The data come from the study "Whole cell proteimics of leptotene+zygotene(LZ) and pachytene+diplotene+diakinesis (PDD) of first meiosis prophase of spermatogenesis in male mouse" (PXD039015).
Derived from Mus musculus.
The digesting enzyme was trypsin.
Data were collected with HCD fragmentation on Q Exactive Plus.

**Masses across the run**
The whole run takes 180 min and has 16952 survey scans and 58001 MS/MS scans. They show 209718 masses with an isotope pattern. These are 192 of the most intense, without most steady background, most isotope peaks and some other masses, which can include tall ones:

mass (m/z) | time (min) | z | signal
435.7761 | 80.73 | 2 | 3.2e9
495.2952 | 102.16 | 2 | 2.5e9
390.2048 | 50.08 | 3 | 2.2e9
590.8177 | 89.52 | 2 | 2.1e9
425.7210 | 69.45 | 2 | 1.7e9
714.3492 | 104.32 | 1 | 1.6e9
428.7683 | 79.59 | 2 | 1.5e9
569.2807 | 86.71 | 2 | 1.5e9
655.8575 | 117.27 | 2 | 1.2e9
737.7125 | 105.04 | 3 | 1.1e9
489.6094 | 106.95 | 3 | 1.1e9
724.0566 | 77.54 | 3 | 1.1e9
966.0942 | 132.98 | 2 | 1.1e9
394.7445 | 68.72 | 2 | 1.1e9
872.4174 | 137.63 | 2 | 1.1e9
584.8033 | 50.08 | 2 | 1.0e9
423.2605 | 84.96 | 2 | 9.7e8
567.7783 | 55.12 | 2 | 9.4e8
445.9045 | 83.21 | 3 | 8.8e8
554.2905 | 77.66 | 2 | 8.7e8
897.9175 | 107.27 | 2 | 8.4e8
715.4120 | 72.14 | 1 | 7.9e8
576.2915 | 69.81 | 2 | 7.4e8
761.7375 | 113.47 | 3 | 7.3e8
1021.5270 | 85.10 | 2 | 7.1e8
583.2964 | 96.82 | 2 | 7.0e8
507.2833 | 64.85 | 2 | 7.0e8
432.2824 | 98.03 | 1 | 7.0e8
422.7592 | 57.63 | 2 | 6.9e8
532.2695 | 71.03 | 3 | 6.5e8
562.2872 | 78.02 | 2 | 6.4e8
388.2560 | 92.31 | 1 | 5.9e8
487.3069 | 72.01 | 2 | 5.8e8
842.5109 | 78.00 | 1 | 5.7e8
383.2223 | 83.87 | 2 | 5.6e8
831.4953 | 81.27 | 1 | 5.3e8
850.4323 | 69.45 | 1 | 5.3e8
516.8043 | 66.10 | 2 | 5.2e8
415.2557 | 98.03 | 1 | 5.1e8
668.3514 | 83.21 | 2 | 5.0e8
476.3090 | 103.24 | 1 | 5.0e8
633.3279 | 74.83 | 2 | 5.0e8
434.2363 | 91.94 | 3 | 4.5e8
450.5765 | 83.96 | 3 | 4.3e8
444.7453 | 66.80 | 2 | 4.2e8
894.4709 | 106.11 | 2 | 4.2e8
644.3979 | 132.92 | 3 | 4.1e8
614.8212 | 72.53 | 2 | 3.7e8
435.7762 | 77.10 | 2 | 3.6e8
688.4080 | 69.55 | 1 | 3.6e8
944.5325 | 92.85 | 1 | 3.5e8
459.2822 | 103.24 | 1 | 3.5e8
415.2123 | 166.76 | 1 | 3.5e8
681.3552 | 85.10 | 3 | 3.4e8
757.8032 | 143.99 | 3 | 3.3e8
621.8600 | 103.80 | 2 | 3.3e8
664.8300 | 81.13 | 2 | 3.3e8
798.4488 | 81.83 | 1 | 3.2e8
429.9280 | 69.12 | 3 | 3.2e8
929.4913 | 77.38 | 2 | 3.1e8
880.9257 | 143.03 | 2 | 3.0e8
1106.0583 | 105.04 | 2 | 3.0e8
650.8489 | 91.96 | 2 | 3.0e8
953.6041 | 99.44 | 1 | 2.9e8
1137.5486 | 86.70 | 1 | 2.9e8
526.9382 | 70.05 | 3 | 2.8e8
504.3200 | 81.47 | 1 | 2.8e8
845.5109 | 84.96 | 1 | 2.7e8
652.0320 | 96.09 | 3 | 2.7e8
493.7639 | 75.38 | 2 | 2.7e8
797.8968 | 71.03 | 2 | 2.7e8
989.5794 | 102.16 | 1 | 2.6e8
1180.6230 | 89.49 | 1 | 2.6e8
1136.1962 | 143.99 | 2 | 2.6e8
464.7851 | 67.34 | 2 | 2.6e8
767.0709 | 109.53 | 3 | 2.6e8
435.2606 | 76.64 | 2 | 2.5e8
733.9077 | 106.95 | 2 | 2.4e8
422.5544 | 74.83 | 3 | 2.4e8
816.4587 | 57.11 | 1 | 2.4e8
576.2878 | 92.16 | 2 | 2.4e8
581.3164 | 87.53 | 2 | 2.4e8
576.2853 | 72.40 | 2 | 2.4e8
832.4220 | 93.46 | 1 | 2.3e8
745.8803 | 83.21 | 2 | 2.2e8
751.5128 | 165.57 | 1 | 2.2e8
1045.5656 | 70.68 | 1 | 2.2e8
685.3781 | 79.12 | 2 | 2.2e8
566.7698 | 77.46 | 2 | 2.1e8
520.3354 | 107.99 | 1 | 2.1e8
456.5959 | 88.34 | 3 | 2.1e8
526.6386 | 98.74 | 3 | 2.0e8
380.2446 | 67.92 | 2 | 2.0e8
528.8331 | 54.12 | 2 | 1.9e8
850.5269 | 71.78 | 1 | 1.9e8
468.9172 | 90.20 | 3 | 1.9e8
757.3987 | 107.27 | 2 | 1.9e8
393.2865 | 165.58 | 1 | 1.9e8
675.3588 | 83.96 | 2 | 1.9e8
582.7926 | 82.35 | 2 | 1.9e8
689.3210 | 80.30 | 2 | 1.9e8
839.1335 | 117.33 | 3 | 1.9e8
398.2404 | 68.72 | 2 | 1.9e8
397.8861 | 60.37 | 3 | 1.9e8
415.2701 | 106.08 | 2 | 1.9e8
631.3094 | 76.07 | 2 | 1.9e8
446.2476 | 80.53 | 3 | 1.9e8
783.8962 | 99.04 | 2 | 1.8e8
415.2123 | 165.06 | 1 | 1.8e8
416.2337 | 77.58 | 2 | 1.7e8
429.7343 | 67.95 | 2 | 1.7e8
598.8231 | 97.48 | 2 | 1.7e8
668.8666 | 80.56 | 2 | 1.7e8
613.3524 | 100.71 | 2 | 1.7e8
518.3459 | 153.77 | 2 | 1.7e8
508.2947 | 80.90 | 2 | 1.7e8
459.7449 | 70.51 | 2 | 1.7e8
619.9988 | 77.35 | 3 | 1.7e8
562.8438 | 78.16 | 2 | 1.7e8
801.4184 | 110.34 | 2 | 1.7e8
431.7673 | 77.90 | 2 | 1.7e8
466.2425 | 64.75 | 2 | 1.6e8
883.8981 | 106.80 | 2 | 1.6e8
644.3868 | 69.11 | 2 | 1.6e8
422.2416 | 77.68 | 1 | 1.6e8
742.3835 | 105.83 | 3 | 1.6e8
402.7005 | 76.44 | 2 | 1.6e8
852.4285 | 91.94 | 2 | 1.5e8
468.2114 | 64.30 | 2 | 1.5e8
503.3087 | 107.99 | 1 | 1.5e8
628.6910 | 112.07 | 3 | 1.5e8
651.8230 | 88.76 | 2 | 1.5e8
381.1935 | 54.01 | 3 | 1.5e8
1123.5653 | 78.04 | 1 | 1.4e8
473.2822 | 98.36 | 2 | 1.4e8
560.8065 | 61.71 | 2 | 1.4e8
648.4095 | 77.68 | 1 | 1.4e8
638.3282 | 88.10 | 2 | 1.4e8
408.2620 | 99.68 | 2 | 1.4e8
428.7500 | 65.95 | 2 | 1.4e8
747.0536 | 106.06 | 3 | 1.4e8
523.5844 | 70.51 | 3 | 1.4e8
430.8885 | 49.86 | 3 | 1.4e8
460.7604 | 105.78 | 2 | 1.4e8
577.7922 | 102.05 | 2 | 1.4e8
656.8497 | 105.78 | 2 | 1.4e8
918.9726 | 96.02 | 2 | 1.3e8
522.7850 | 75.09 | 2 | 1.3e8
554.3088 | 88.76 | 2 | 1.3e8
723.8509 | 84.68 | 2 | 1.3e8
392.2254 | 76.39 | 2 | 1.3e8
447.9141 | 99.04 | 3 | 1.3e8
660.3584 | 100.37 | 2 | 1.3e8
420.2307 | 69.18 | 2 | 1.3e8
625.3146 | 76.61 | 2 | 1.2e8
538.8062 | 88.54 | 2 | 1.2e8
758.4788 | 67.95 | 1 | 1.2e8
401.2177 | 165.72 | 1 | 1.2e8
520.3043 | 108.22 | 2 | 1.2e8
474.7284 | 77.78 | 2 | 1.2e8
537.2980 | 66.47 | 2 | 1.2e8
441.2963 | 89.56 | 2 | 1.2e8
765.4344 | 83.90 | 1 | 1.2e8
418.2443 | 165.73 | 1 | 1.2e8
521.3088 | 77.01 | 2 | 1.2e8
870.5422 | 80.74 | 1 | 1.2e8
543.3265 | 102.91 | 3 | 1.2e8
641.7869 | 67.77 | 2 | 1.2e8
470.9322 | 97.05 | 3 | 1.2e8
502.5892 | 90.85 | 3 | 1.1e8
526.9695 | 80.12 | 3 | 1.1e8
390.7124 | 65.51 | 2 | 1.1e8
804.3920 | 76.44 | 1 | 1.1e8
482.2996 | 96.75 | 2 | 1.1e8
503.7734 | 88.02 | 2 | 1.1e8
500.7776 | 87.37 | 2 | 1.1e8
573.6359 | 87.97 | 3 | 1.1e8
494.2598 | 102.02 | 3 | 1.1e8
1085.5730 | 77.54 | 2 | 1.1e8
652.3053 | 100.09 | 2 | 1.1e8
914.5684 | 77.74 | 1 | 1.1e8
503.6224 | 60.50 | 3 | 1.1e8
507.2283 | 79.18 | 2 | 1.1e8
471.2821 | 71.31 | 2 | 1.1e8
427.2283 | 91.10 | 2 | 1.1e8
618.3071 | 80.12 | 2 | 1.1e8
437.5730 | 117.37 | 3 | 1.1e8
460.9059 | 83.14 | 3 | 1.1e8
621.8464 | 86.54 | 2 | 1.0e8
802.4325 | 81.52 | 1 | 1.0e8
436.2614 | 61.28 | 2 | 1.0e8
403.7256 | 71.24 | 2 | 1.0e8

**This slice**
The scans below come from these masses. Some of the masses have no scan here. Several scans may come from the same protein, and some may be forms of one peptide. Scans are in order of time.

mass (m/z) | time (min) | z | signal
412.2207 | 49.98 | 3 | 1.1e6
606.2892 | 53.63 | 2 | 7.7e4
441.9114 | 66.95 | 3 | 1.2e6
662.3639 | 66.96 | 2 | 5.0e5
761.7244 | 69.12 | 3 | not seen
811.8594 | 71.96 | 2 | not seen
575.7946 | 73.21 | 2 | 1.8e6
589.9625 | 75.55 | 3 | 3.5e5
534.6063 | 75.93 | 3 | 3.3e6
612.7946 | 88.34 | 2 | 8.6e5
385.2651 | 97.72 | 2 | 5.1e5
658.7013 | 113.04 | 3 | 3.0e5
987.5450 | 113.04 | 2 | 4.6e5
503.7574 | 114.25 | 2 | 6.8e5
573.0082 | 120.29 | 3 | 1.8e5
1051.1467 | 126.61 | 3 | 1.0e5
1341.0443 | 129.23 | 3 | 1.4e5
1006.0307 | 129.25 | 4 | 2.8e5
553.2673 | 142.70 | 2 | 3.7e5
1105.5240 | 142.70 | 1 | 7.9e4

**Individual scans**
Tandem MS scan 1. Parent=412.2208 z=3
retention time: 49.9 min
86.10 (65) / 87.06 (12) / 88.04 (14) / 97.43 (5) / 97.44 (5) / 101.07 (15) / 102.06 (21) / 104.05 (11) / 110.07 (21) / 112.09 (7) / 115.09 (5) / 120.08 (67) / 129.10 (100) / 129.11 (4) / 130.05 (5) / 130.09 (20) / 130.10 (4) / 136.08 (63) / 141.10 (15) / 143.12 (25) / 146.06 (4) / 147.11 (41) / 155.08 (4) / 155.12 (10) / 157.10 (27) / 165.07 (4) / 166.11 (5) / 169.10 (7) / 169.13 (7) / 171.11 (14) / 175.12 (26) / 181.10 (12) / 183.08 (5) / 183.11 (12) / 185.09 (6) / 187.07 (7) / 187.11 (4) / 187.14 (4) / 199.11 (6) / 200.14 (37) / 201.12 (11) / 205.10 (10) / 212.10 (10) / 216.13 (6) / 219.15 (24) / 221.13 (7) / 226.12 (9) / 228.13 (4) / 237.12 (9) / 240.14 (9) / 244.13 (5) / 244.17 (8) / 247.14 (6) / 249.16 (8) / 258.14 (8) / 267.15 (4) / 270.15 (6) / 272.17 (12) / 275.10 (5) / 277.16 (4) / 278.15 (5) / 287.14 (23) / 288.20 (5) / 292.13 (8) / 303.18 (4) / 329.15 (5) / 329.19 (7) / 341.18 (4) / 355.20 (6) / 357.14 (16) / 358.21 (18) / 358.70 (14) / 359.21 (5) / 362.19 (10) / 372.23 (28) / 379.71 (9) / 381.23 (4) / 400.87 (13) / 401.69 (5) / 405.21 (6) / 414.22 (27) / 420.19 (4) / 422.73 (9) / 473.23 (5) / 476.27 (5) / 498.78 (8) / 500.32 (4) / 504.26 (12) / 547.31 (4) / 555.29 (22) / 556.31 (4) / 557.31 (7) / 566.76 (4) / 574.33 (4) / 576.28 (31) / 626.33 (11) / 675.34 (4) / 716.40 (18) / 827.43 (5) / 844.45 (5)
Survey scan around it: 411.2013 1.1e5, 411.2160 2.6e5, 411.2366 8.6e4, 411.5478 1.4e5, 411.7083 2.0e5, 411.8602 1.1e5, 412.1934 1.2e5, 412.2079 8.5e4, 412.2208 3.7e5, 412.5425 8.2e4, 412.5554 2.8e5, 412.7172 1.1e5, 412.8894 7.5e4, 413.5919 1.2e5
Annotated peaks: imm(L/I) 86.10, a1 87.06, imm(Q) 101.07, imm(E) 102.06, y1-H2O 129.10, y1-NH3 130.09, imm(Y) 136.08, y1 147.11, a2 200.14, b2 228.13, y2-NH3 258.14, y3-NH3 355.20, y6^2+ 358.70, y3 372.23, int LYQ 405.21, y7-NH3^2+ 414.22, y7^2+ 422.73, int QSEK 473.23, y4 500.32, y8^2+ 504.26, y6 716.40, y7-NH3 827.43, y7 844.45
Putative peptide: NLYQSEKPQK (99%)
From: Protein zwilch homolog (Zwilch, Q8R060)

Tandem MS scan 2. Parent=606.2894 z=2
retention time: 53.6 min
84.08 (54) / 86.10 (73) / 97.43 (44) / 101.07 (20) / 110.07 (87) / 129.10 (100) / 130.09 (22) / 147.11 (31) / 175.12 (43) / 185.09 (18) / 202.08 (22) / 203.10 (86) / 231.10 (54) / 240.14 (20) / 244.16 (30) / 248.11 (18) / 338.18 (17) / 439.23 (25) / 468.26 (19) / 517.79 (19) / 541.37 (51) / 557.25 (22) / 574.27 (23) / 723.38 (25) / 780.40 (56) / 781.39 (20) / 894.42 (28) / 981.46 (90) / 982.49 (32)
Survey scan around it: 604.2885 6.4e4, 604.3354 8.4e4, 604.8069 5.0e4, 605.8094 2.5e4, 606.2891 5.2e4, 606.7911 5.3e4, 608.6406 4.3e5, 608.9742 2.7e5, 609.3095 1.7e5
Annotated peaks: imm(Q) 101.07, y1 175.12, a2 203.10, b2 231.10, y2 338.18, y3 439.23, y6 723.38, y7 780.40, y9 981.46
Putative peptide: TESNGGQVTYR (99%)
From: Upstream stimulatory factor 2 (Usf2, Q64705)

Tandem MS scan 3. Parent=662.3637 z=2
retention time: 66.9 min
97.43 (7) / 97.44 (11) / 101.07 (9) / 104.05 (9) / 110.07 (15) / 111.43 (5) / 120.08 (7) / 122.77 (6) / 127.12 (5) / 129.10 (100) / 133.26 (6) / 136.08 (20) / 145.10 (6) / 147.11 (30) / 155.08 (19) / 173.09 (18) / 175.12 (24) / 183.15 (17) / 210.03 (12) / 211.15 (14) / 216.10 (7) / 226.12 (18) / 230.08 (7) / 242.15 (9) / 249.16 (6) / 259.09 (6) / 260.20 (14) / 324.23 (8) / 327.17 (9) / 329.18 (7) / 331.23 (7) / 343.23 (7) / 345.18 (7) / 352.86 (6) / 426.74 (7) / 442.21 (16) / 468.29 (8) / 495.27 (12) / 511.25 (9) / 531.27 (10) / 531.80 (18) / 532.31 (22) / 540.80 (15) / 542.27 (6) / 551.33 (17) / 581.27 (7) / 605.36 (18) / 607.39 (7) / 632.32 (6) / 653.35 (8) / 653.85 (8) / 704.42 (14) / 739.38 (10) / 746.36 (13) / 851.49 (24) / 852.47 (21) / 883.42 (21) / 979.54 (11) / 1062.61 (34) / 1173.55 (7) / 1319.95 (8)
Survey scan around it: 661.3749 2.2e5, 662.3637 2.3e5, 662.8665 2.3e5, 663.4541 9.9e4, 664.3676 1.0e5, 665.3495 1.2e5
Annotated peaks: imm(Q) 101.07, imm(H) 110.07, imm(F) 120.08, y1-H2O 129.10, a2 145.10, y1 147.11, b2-H2O 155.08, b2 173.09, b3-H2O 226.12, y2 260.20, b4-H2O 327.17, y3 331.23, b4 345.18, y4 468.29, y9-H2O^2+ 531.80, y9-H2O^2+ M+1 532.31, y9^2+ 540.80, y5 605.36, p-H2O^2+ 653.35, p-NH3^2+ 653.85, y6 704.42, y7 851.49, y8 979.54
Putative peptide: ATATQFVHHALK (99%)
From: Ras GTPase-activating protein 1 (Rasa1, E9PYG6)

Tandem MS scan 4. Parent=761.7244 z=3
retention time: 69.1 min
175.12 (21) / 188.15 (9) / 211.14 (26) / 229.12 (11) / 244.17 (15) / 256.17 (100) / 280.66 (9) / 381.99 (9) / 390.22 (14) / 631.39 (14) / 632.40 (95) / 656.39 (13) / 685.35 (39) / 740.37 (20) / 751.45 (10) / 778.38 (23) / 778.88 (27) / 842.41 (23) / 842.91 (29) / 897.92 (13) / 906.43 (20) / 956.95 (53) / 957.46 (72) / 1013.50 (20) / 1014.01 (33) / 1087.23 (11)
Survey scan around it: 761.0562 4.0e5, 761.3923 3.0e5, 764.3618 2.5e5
Annotated peaks: none
Putative peptide: none found

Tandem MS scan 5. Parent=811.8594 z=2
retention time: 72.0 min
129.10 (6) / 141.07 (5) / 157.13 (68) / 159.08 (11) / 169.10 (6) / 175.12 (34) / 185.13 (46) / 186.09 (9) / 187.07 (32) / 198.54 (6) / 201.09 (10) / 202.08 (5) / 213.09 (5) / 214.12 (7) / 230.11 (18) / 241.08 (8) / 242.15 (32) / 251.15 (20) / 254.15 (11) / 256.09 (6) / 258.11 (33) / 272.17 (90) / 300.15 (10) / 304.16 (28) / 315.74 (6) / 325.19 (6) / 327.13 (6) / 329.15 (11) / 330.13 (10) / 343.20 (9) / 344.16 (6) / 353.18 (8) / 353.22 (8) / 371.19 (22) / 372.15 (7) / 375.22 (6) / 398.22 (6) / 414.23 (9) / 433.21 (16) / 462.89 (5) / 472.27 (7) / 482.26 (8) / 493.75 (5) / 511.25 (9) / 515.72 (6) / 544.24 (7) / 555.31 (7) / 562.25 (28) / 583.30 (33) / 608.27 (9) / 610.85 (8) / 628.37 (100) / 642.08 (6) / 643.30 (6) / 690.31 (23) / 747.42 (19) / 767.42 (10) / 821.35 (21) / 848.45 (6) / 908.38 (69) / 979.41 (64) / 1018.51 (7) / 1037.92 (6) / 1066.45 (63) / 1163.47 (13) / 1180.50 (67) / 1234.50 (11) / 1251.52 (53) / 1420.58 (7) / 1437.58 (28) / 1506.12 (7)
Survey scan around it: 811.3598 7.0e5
Annotated peaks: int SA-H2O 141.07, a2 157.13, int SA 159.08, y1 175.12, b2 185.13, int AN 186.09, int GE 187.07, int EA 201.09, int NS 202.08, int QE-CO 230.11, b3 242.15, int QE 258.11, int LGE 300.15, y2 304.16, a4 343.20, b4-H2O 353.18, b4 371.19, int GEAN 372.15, y3 433.21, y4-H2O 544.24, y4 562.25, b7 643.30, y5 690.31, y6 821.35, y7 908.38, y8 979.41, y9 1066.45, y10-NH3 1163.47, y10 1180.50, y11-NH3 1234.50, y11 1251.52, y13-NH3 1420.58, y13 1437.58
Putative peptide: ALGEANSASMQEEER at M+1 (99%)
From: Serine/threonine-protein kinase Nek3 (Nek3, Q9R0A5)

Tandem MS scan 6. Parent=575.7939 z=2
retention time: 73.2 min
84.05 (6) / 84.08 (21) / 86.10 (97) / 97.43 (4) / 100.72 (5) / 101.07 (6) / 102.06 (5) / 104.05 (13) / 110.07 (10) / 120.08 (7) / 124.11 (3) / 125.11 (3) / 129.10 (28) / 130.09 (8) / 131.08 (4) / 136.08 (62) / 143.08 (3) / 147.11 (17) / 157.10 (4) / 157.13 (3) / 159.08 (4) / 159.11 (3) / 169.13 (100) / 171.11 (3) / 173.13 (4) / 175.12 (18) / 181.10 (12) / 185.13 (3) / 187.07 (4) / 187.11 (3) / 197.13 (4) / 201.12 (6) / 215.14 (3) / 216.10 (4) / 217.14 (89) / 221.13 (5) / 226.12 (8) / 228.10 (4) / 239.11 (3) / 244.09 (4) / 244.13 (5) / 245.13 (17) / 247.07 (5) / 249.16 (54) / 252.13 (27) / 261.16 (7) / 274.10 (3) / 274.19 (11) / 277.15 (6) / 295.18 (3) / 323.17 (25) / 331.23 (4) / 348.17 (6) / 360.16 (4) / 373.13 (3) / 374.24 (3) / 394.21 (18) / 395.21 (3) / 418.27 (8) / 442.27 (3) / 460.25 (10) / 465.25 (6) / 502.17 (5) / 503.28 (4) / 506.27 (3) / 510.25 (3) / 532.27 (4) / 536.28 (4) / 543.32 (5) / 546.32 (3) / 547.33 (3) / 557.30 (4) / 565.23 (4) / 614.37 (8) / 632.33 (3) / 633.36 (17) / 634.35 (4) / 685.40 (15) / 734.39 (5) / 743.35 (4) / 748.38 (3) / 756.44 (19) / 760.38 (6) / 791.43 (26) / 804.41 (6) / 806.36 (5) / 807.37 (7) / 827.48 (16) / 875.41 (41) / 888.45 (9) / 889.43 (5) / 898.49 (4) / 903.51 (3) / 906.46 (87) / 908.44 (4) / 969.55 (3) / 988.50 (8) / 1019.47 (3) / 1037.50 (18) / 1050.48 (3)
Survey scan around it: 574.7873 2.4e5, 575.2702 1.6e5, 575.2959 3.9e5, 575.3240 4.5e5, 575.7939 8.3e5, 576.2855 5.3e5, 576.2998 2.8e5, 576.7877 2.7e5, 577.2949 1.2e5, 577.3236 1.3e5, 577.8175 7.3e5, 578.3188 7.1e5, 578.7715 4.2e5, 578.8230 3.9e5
Annotated peaks: imm(Q-NH3) 84.05, imm(K-NH3) 84.08, imm(L/I) 86.10, imm(Q) 101.07, imm(M) 104.05, y1-H2O 129.10, y1-NH3 130.09, y1 147.11, y2-NH3 201.12, a2 217.14, b2 245.13, int DGT 274.10, y3 331.23, b3 360.16, y4 418.27, y10-H2O^2+ 510.25, y5 546.32, y6 633.36, y8 791.43, y9-H2O 888.45, y9-NH3 889.43, y9 906.46, y10 1037.50
Putative peptide: LMDGTSQSLAK (99%)
From: Wings apart-like protein homolog (Wapl, Q65Z40)
Likely also present: YIDQEELNK [z=2] - y2 261.16, b2 277.15, y3 374.24, y4 503.28, y5 632.33, y6 760.38, y7 875.41, y8 988.50

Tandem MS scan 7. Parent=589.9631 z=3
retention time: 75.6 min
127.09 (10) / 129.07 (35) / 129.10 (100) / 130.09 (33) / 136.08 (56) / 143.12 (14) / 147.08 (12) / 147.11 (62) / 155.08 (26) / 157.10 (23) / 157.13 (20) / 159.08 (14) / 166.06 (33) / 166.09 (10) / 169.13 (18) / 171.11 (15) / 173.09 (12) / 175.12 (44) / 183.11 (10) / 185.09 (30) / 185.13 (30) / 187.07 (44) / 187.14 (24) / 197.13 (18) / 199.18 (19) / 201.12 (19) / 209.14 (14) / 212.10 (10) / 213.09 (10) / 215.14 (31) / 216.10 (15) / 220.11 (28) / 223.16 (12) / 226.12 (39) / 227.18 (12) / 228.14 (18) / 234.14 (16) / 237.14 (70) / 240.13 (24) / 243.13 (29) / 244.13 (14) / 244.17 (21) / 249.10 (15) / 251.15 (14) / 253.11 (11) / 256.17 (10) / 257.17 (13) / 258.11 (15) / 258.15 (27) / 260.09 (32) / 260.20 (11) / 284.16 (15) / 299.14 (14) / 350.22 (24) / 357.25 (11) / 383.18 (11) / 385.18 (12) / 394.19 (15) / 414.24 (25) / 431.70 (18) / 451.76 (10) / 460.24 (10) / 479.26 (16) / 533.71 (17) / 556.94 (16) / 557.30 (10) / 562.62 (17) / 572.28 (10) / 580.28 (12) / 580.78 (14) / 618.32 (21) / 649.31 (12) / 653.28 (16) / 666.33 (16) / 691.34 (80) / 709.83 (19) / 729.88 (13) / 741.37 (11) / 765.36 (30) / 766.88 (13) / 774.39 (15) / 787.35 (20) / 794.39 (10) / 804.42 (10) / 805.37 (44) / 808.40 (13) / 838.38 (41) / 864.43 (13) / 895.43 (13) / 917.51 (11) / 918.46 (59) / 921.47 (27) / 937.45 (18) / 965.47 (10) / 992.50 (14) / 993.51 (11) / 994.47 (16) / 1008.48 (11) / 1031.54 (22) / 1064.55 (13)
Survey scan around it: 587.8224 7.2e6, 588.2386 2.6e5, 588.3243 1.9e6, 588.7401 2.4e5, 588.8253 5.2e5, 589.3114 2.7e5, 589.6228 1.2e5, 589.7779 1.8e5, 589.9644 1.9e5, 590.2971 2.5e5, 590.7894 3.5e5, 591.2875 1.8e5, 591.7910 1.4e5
Annotated peaks: y1-H2O 129.10, y1-NH3 130.09, y1 147.11, y3-NH3^2+ 173.09, a2 209.14, b2 237.14, y2-NH3 258.15, b3 350.22, y7-NH3^2+ 385.18, y14^3+ 556.94, y6 649.31, y11^2+ 653.28, y12^2+ 709.83, b8-NH3 965.47
Putative peptide: VHLLFDQEHESASQK (90%)
From: Rho GTPase-activating protein 29 (Arhgap29, Q8CGF1)

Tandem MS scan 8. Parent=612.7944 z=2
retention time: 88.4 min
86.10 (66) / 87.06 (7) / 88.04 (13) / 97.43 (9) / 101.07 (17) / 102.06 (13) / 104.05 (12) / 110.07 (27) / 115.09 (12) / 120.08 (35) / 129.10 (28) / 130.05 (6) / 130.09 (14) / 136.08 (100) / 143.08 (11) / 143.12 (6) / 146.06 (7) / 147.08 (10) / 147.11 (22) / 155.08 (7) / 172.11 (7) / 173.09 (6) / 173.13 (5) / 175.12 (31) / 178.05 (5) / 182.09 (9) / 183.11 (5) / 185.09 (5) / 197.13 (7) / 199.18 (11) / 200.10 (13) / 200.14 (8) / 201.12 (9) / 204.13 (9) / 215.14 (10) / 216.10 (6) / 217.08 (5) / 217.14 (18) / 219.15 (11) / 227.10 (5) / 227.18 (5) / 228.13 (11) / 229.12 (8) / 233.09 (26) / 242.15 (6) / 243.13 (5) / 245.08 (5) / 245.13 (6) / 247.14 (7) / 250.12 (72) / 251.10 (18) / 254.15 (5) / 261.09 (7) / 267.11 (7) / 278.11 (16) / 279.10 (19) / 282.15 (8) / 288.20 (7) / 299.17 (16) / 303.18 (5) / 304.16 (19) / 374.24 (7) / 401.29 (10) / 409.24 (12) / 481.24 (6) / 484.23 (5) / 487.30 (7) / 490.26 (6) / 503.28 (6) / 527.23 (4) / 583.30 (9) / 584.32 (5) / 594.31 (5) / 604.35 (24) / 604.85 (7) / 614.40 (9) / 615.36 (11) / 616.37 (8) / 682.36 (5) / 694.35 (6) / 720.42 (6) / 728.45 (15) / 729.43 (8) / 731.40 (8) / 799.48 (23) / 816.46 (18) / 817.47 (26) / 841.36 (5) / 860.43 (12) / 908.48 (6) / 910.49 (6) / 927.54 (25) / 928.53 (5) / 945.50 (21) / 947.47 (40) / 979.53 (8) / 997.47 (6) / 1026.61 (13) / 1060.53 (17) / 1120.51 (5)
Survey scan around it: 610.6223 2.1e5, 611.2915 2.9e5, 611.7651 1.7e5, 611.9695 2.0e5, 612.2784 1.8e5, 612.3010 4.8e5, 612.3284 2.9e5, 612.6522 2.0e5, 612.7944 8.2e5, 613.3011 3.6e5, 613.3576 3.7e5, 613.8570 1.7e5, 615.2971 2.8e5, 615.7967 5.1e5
Annotated peaks: imm(L/I) 86.10, a1 87.06, imm(D) 88.04, imm(E) 102.06, y1-H2O 129.10, y1-NH3 130.09, imm(Y) 136.08, y1 147.11, a2 250.12, b2-NH3 261.09, b2 278.11, y3 374.24, y4 503.28, y5 616.37, y6 731.40, y7 860.43, y8 947.47
Putative peptide: NYSEDLENLK (99%)
From: Protein zwilch homolog (Zwilch, Q8R060)
Likely also present: QAVQALQALQR [z=2] - y1 175.12, b2 200.10, b3 299.17, y2 303.18, y4 487.30, y5 615.36, y6 728.45, y7 799.48, y8 927.54, y9 1026.61

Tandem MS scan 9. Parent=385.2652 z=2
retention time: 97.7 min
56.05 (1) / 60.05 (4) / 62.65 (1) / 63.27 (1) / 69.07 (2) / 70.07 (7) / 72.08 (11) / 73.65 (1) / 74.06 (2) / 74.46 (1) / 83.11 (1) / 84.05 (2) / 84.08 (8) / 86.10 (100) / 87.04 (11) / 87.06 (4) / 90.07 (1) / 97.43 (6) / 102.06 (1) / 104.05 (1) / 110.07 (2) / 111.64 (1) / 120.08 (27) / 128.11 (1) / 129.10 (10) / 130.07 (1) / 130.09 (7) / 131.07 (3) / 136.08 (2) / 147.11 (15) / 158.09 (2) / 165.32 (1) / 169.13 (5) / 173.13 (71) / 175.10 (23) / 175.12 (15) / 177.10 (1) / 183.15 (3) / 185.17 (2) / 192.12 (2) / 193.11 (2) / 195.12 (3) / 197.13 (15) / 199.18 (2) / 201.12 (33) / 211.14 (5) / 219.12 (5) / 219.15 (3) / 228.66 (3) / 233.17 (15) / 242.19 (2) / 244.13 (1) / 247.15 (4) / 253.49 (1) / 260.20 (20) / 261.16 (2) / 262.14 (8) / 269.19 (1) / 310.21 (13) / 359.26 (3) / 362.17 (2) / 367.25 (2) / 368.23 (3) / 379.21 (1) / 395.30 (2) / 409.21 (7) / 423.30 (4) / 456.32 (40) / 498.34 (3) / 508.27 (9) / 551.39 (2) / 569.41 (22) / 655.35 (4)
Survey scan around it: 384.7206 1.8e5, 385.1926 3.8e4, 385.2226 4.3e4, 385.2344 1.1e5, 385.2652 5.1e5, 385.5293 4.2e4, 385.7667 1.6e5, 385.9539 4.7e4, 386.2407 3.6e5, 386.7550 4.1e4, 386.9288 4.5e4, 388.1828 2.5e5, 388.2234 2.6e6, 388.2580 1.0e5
Annotated peaks: a1 60.05, imm(P) 70.07, imm(V) 72.08, imm(K-NH3) 84.08, imm(L/I) 86.10, y1-H2O 129.10, y1-NH3 130.09, y1 147.11, int PV-CO 169.13, a2 173.13, int IP-CO 183.15, int PV 197.13, b2 201.12, int IP 211.14, y4^2+ 228.66, y2-H2O 242.19, y2 260.20, int IPV 310.21, y3 359.26, int LIPV 423.30, y4 456.32, y5 569.41
Putative peptide: SLIPVIK (85%)
From: Bridge-like lipid transfer protein family member 1 (Bltp1, A2AAE1)

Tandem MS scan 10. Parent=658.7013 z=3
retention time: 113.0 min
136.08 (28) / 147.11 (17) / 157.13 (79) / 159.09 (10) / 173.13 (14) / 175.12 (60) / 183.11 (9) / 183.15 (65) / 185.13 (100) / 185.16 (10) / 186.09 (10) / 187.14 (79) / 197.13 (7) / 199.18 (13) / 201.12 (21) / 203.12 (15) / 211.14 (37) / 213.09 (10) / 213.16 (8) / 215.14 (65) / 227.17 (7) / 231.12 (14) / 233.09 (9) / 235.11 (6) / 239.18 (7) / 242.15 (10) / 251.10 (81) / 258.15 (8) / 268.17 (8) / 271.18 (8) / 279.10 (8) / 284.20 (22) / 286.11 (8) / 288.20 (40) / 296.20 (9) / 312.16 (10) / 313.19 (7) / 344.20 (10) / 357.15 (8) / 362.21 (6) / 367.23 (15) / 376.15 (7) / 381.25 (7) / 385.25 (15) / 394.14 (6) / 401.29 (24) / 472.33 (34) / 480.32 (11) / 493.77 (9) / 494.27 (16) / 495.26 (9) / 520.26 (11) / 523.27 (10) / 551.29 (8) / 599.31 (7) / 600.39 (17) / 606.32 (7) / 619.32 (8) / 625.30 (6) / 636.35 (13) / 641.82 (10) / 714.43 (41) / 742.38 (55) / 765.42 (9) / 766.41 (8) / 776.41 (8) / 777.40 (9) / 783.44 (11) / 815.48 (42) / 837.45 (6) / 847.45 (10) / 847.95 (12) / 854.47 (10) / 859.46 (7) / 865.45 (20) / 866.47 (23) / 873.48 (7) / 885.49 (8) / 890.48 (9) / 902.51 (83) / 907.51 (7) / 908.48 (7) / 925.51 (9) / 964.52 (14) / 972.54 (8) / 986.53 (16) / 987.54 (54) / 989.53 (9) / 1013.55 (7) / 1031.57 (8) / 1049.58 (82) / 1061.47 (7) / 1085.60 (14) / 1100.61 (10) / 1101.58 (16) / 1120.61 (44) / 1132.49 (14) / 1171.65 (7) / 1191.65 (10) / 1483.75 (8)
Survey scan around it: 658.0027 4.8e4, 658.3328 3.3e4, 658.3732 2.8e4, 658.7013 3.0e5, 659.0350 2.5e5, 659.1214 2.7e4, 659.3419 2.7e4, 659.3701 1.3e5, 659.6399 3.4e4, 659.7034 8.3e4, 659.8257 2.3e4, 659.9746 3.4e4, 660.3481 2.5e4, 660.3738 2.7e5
Annotated peaks: a2 157.13, int VT-CO 173.13, y1 175.12, int VT-H2O 183.11, b2 185.13, int LV-CO 185.16, int NA 186.09, int TL-CO 187.14, int TL-H2O 197.13, int II-CO 199.18, int VT 201.12, int LV 213.16, int TL 215.14, int II 227.17, int FS 235.11, y2-NH3 271.18, b3 284.20, int GNN 286.11, y2 288.20, int QAI 313.19, int GNNA 357.15, b4-H2O 367.23, b4 385.25, y3 401.29, y4 472.33, b5-H2O 480.32, y5 600.39, y6 714.43, b8-H2O 765.42, b8-NH3 766.41, b8 783.44, y7 815.48, b9-NH3 837.45, b9 854.47, y8-NH3 885.49, y8 902.51, b10-NH3 908.48, b10 925.51, y9-H2O 1031.57, y9 1049.58, y10 1120.61, y11 1191.65
Putative peptide: ALVTLGNNAAFSTNQAIIR (99%)
From: Armadillo repeat-containing protein 10 (Armc10, Q9D0L7)
Likely also present: DYPLPDVAHVTMLSASQK [z=3] - y1 147.11, b2 279.10, y3 362.21, b3 376.15, y8 865.45, y9 964.52, y14 1483.75

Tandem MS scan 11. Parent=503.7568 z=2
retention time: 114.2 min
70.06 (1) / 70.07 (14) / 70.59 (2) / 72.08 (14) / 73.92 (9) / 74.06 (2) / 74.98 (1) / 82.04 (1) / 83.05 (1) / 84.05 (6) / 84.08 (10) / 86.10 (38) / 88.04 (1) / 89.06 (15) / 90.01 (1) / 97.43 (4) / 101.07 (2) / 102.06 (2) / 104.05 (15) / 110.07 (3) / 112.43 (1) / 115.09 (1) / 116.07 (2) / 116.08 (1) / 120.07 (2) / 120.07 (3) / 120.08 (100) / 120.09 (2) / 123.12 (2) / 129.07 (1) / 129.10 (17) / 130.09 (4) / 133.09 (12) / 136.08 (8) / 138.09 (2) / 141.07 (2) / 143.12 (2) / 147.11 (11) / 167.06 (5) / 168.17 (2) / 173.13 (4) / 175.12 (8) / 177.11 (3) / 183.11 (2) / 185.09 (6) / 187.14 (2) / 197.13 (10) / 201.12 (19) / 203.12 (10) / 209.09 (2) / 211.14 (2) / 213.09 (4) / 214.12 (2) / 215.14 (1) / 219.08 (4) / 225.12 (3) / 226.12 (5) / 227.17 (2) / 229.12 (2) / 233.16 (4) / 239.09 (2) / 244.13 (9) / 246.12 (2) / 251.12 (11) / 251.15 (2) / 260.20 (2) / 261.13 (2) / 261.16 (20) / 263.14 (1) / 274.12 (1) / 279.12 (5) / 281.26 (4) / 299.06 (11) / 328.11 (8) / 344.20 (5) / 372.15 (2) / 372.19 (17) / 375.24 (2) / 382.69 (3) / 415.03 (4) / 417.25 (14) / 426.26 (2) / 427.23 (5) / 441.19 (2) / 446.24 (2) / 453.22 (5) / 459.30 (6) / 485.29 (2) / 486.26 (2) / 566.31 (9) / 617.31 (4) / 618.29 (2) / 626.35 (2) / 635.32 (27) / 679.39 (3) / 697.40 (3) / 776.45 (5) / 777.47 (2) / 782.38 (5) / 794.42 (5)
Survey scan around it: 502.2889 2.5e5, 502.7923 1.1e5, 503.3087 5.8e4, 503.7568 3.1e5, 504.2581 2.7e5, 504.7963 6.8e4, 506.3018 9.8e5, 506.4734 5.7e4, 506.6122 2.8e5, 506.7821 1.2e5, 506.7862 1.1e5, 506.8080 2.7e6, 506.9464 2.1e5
Annotated peaks: imm(P) 70.07, imm(L/I) 86.10, a1 88.04, imm(M) 104.05, imm(F) 120.08, y1 175.12, a2 185.09, b2 213.09, b3 328.11, b4 441.19, y7^2+ 446.24, y3 453.22, y4 566.31, y5 679.39, y6 794.42
Putative peptide: DPDILFMR (99%)
From: Ras GTPase-activating protein 1 (Rasa1, E9PYG6)

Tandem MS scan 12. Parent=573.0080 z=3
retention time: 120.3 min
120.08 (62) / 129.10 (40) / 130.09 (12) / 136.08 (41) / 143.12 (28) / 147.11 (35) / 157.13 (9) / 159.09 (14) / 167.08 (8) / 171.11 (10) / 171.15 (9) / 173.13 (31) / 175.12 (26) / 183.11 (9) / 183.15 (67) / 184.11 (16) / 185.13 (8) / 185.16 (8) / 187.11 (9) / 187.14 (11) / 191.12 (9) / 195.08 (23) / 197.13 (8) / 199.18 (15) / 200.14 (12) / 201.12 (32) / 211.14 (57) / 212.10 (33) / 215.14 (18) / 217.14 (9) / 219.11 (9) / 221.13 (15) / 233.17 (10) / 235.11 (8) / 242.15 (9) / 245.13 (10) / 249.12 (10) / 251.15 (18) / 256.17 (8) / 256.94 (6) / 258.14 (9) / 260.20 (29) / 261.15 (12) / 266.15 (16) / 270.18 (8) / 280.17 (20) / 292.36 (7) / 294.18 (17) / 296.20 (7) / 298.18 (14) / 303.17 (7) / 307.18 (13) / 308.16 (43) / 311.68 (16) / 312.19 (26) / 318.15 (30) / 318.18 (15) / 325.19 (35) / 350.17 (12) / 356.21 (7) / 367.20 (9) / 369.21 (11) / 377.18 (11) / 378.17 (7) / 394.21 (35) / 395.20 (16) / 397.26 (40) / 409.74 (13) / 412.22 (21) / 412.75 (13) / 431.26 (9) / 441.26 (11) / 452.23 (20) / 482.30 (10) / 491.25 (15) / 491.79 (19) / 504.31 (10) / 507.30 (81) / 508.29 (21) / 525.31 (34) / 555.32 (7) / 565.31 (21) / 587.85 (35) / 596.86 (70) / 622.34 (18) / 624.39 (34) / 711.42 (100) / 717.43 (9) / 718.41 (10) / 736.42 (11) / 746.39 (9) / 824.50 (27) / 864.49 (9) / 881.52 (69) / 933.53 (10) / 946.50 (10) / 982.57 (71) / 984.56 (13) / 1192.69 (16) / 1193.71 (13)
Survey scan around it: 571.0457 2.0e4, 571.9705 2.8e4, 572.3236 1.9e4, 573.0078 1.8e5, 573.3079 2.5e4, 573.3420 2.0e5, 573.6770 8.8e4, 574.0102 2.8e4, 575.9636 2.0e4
Annotated peaks: y1-H2O 129.10, y1-NH3 130.09, int GL-CO 143.12, y1 147.11, int GL 171.11, int LS-CO 173.13, int LS-H2O 183.11, int PL-CO 183.15, a2 184.11, int LT-CO 187.14, b2-NH3 195.08, int LT-H2O 197.13, int LS 201.12, int PL 211.14, b2 212.10, int LT 215.14, int LH 251.15, int GLS 258.14, y2 260.20, int PLS-H2O 280.17, int PLT-H2O 294.18, int PLS 298.18, b3-H2O 307.18, b3-NH3 308.16, int PLT 312.19, b3 325.19, y6^2+ 356.21, int PLTG 369.21, b4-H2O 394.21, b4-NH3 395.20, y3 397.26, b4 412.22, y7^2+ 412.75, y8^2+ 441.26, int SNLH 452.23, int PLTGL 482.30, y9^2+ 491.79, b5-H2O 507.30, b5 525.31, y11-H2O^2+ 587.85, y11^2+ 596.86, y5 624.39, y6 711.42, b7-H2O 717.43, b7-NH3 718.41, y7 824.50, y8-NH3 864.49, y8 881.52, y9 982.57
Putative peptide: NPLSLPLTGLSNLHLK (99%)
From: RNA helicase (Ddx19b, Q8BZY3)

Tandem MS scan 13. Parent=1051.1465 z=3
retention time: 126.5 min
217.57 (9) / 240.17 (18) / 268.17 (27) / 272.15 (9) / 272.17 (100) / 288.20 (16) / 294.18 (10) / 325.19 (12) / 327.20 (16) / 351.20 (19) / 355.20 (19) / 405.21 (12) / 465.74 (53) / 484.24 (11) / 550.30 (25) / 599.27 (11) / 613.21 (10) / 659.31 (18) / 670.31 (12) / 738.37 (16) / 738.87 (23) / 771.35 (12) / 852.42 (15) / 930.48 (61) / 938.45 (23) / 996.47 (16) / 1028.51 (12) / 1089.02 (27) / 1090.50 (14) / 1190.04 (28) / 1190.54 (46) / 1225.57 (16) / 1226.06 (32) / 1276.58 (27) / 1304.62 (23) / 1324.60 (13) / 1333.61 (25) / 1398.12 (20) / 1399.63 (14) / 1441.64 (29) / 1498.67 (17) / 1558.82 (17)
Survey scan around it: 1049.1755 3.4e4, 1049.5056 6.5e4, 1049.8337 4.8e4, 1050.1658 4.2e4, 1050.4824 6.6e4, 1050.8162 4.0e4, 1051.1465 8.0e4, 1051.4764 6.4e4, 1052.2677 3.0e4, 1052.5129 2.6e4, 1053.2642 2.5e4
Annotated peaks: a3 240.17, b3 268.17, y2 272.17, a4 327.20, b4 355.20, y7^2+ 465.74, b5 484.24, b6 599.27, int PERFE 659.31, y12^2+ 738.37, y12^2+ M+1 738.87, b8 771.35, y14^2+ 852.42, y7 930.48, y16^2+ 938.45, y19^2+ 1089.02, y21^2+ 1190.04, y21^2+ M+1 1190.54, y22^2+ 1225.57, y24-H2O^2+ 1324.60, y24^2+ 1333.61, y25^2+ 1398.12, y26^2+ 1441.64
Putative peptide: GPLSEDTASDSVDGDLDSVMLDPERFEPR at M+2 (90%)
From: Serine/threonine-protein kinase Nek3 (Nek3, Q9R0A5)

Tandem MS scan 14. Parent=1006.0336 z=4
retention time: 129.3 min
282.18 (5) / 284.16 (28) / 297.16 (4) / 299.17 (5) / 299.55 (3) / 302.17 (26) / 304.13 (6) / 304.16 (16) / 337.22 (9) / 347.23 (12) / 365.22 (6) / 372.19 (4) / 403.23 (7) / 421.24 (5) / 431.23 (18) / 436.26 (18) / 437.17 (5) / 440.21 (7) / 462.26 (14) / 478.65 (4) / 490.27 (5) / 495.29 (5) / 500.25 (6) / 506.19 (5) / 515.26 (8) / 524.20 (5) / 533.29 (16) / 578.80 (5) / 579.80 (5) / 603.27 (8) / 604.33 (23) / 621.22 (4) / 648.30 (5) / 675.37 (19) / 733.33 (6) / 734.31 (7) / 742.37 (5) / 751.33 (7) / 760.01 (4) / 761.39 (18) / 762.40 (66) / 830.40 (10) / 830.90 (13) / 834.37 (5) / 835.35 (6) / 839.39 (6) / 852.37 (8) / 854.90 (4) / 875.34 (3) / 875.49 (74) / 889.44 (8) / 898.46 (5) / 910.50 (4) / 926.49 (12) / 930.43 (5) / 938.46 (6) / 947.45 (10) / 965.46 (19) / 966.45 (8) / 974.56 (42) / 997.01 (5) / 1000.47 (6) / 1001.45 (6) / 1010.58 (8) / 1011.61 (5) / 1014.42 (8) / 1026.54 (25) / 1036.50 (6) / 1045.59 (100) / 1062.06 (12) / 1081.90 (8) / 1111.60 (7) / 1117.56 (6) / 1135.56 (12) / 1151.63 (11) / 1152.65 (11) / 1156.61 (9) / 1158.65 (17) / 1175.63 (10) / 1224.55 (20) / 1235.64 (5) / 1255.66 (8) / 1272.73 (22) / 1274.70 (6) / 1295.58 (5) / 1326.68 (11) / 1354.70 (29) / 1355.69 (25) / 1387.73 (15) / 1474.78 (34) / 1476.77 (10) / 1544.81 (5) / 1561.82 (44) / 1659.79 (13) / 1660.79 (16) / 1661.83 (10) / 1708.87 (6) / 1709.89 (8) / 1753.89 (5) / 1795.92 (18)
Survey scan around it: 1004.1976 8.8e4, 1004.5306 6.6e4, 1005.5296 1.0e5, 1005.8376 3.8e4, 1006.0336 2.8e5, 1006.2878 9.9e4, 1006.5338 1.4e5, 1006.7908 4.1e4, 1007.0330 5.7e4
Annotated peaks: y2 304.16, y5 603.27, b7 761.39, y8 926.49, y18^2+ 1026.54, y19^2+ 1062.06, y20^2+ 1111.60, y10 1151.63, b11 1156.61, y22^2+ 1175.63, b12 1255.66, y25^2+ 1326.68, b17-H2O 1709.89
Putative peptide: IFDGSLQPQAVVISNTGAVAPQVDQGYLPKPLLSPDER at M+1 (80%) / IFDGSLQPQAVVISN[Deamidated]TGAVAPQVDQGYLPKPLLSPDER (10%)
The 1 Da shift has two readings: isotope or deamidation.
From: Rho GTPase-activating protein 29 (Arhgap29, Q8CGF1)

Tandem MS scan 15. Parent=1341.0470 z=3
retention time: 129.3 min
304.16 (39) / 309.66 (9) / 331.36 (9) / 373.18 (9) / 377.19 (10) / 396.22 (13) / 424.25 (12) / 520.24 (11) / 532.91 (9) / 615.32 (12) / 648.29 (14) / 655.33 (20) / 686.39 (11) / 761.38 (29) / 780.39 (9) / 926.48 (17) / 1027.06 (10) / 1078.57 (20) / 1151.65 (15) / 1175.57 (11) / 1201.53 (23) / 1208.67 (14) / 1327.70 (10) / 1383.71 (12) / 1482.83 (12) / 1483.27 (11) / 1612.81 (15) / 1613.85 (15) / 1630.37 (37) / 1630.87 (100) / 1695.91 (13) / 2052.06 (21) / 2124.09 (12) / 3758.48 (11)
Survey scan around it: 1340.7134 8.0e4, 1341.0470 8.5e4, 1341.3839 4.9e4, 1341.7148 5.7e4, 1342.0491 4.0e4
Annotated peaks: y2 304.16, int PQAV 396.22, b5 520.24, b6-H2O 615.32, b7 761.38, y8 926.48, y10 1151.65, y26^2+ 1383.71, y14 1613.85, y31^2+ 1630.87, y19 2124.09
Putative peptide: IFDGSLQPQAVVISNTGAVAPQVDQ[Deamidated]GYLPKPLLSPDER (35%) / IFDGSLQPQAVVISNTGAVAPQVDQGYLPKPLLSPDER at M+1 (15%) / IFDGSLQPQAVVISN[Deamidated]TGAVAPQVDQGYLPKPLLSPDER (5%)
The 1 Da shift has two readings: isotope or deamidation.
From: Rho GTPase-activating protein 29 (Arhgap29, Q8CGF1), if the peptide is right

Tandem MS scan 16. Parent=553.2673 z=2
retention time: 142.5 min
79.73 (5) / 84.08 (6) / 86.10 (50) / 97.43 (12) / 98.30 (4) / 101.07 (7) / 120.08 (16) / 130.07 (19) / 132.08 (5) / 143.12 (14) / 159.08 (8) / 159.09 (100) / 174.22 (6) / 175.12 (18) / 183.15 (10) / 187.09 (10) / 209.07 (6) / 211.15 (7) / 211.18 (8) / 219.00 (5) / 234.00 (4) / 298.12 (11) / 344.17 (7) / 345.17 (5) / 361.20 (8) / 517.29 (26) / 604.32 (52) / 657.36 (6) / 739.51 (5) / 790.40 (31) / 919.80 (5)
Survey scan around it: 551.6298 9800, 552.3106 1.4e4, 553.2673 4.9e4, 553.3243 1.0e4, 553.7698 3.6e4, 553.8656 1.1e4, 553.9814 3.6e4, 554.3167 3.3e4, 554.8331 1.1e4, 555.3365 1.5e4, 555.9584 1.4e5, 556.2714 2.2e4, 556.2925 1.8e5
Annotated peaks: imm(W) 159.09, y1 175.12, b2-H2O 298.12, y2-NH3 344.17, y2 361.20, y4 517.29, y5 604.32, y6 790.40
Putative peptide: [Acetyl]-SWWSGVWR (99%)
From: NADH dehydrogenase [ubiquinone] 1 alpha subcomplex assembly factor 2 (Ndufaf2, Q59J78)

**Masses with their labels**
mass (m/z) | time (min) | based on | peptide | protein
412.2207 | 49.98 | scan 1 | NLYQSEKPQK | Zwilch
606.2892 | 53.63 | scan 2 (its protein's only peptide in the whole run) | TESNGGQVTYR | Usf2 (rests on one peptide)
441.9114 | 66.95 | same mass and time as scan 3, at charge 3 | ATATQFVHHALK | Rasa1
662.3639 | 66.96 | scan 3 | ATATQFVHHALK | Rasa1
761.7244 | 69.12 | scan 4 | not assigned | -
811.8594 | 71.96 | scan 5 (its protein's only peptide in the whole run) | ALGEANSASMQEEER at M+1 | Nek3 (rests on one peptide)
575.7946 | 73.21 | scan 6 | LMDGTSQSLAK | Wapl
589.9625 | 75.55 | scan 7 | VHLLFDQEHESASQK | Arhgap29
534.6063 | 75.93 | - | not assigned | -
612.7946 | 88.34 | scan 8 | NYSEDLENLK | Zwilch
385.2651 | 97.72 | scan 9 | SLIPVIK | Bltp1
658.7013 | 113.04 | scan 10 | ALVTLGNNAAFSTNQAIIR | Armc10
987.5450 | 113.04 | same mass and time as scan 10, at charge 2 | ALVTLGNNAAFSTNQAIIR | Armc10
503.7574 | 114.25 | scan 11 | DPDILFMR | Rasa1
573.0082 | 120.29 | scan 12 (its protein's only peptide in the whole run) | NPLSLPLTGLSNLHLK | Ddx19b (rests on one peptide)
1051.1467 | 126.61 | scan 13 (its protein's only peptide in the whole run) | GPLSEDTASDSVDGDLDSVMLDPERFEPR at M+2 | Nek3 (rests on one peptide)
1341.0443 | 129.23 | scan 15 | IFDGSLQPQAVVISNTGAVAPQVDQ[Deamidated]GYLPKPLLSPDER (only a guess) | Arhgap29, if the peptide is right
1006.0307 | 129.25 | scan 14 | IFDGSLQPQAVVISNTGAVAPQVDQGYLPKPLLSPDER at M+1 (uncertain) | Arhgap29
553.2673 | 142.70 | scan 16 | [Acetyl]-SWWSGVWR | Ndufaf2
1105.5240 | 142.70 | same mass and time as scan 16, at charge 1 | [Acetyl]-SWWSGVWR | Ndufaf2

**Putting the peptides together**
- Scans 1 and 8: 2 peptides of Protein zwilch homolog (Zwilch, Q8R060). These scans cover residues 177-186 and 519-528 of its 589 residues.
- Scans 3 and 11: 2 peptides of Ras GTPase-activating protein 1 (Rasa1, E9PYG6). These scans cover residues 658-665 and 795-806 of its 1038 residues.
- Scans 5 and 13: 2 peptides of Serine/threonine-protein kinase Nek3 (Nek3, Q9R0A5). These scans cover residues 298-312 and 443-471 of its 511 residues.
- Scans 7 and 14: 2 peptides of Rho GTPase-activating protein 29 (Arhgap29, Q8CGF1). These scans cover residues 887-924 and 979-993 of its 1266 residues. Scan 15 may belong here too.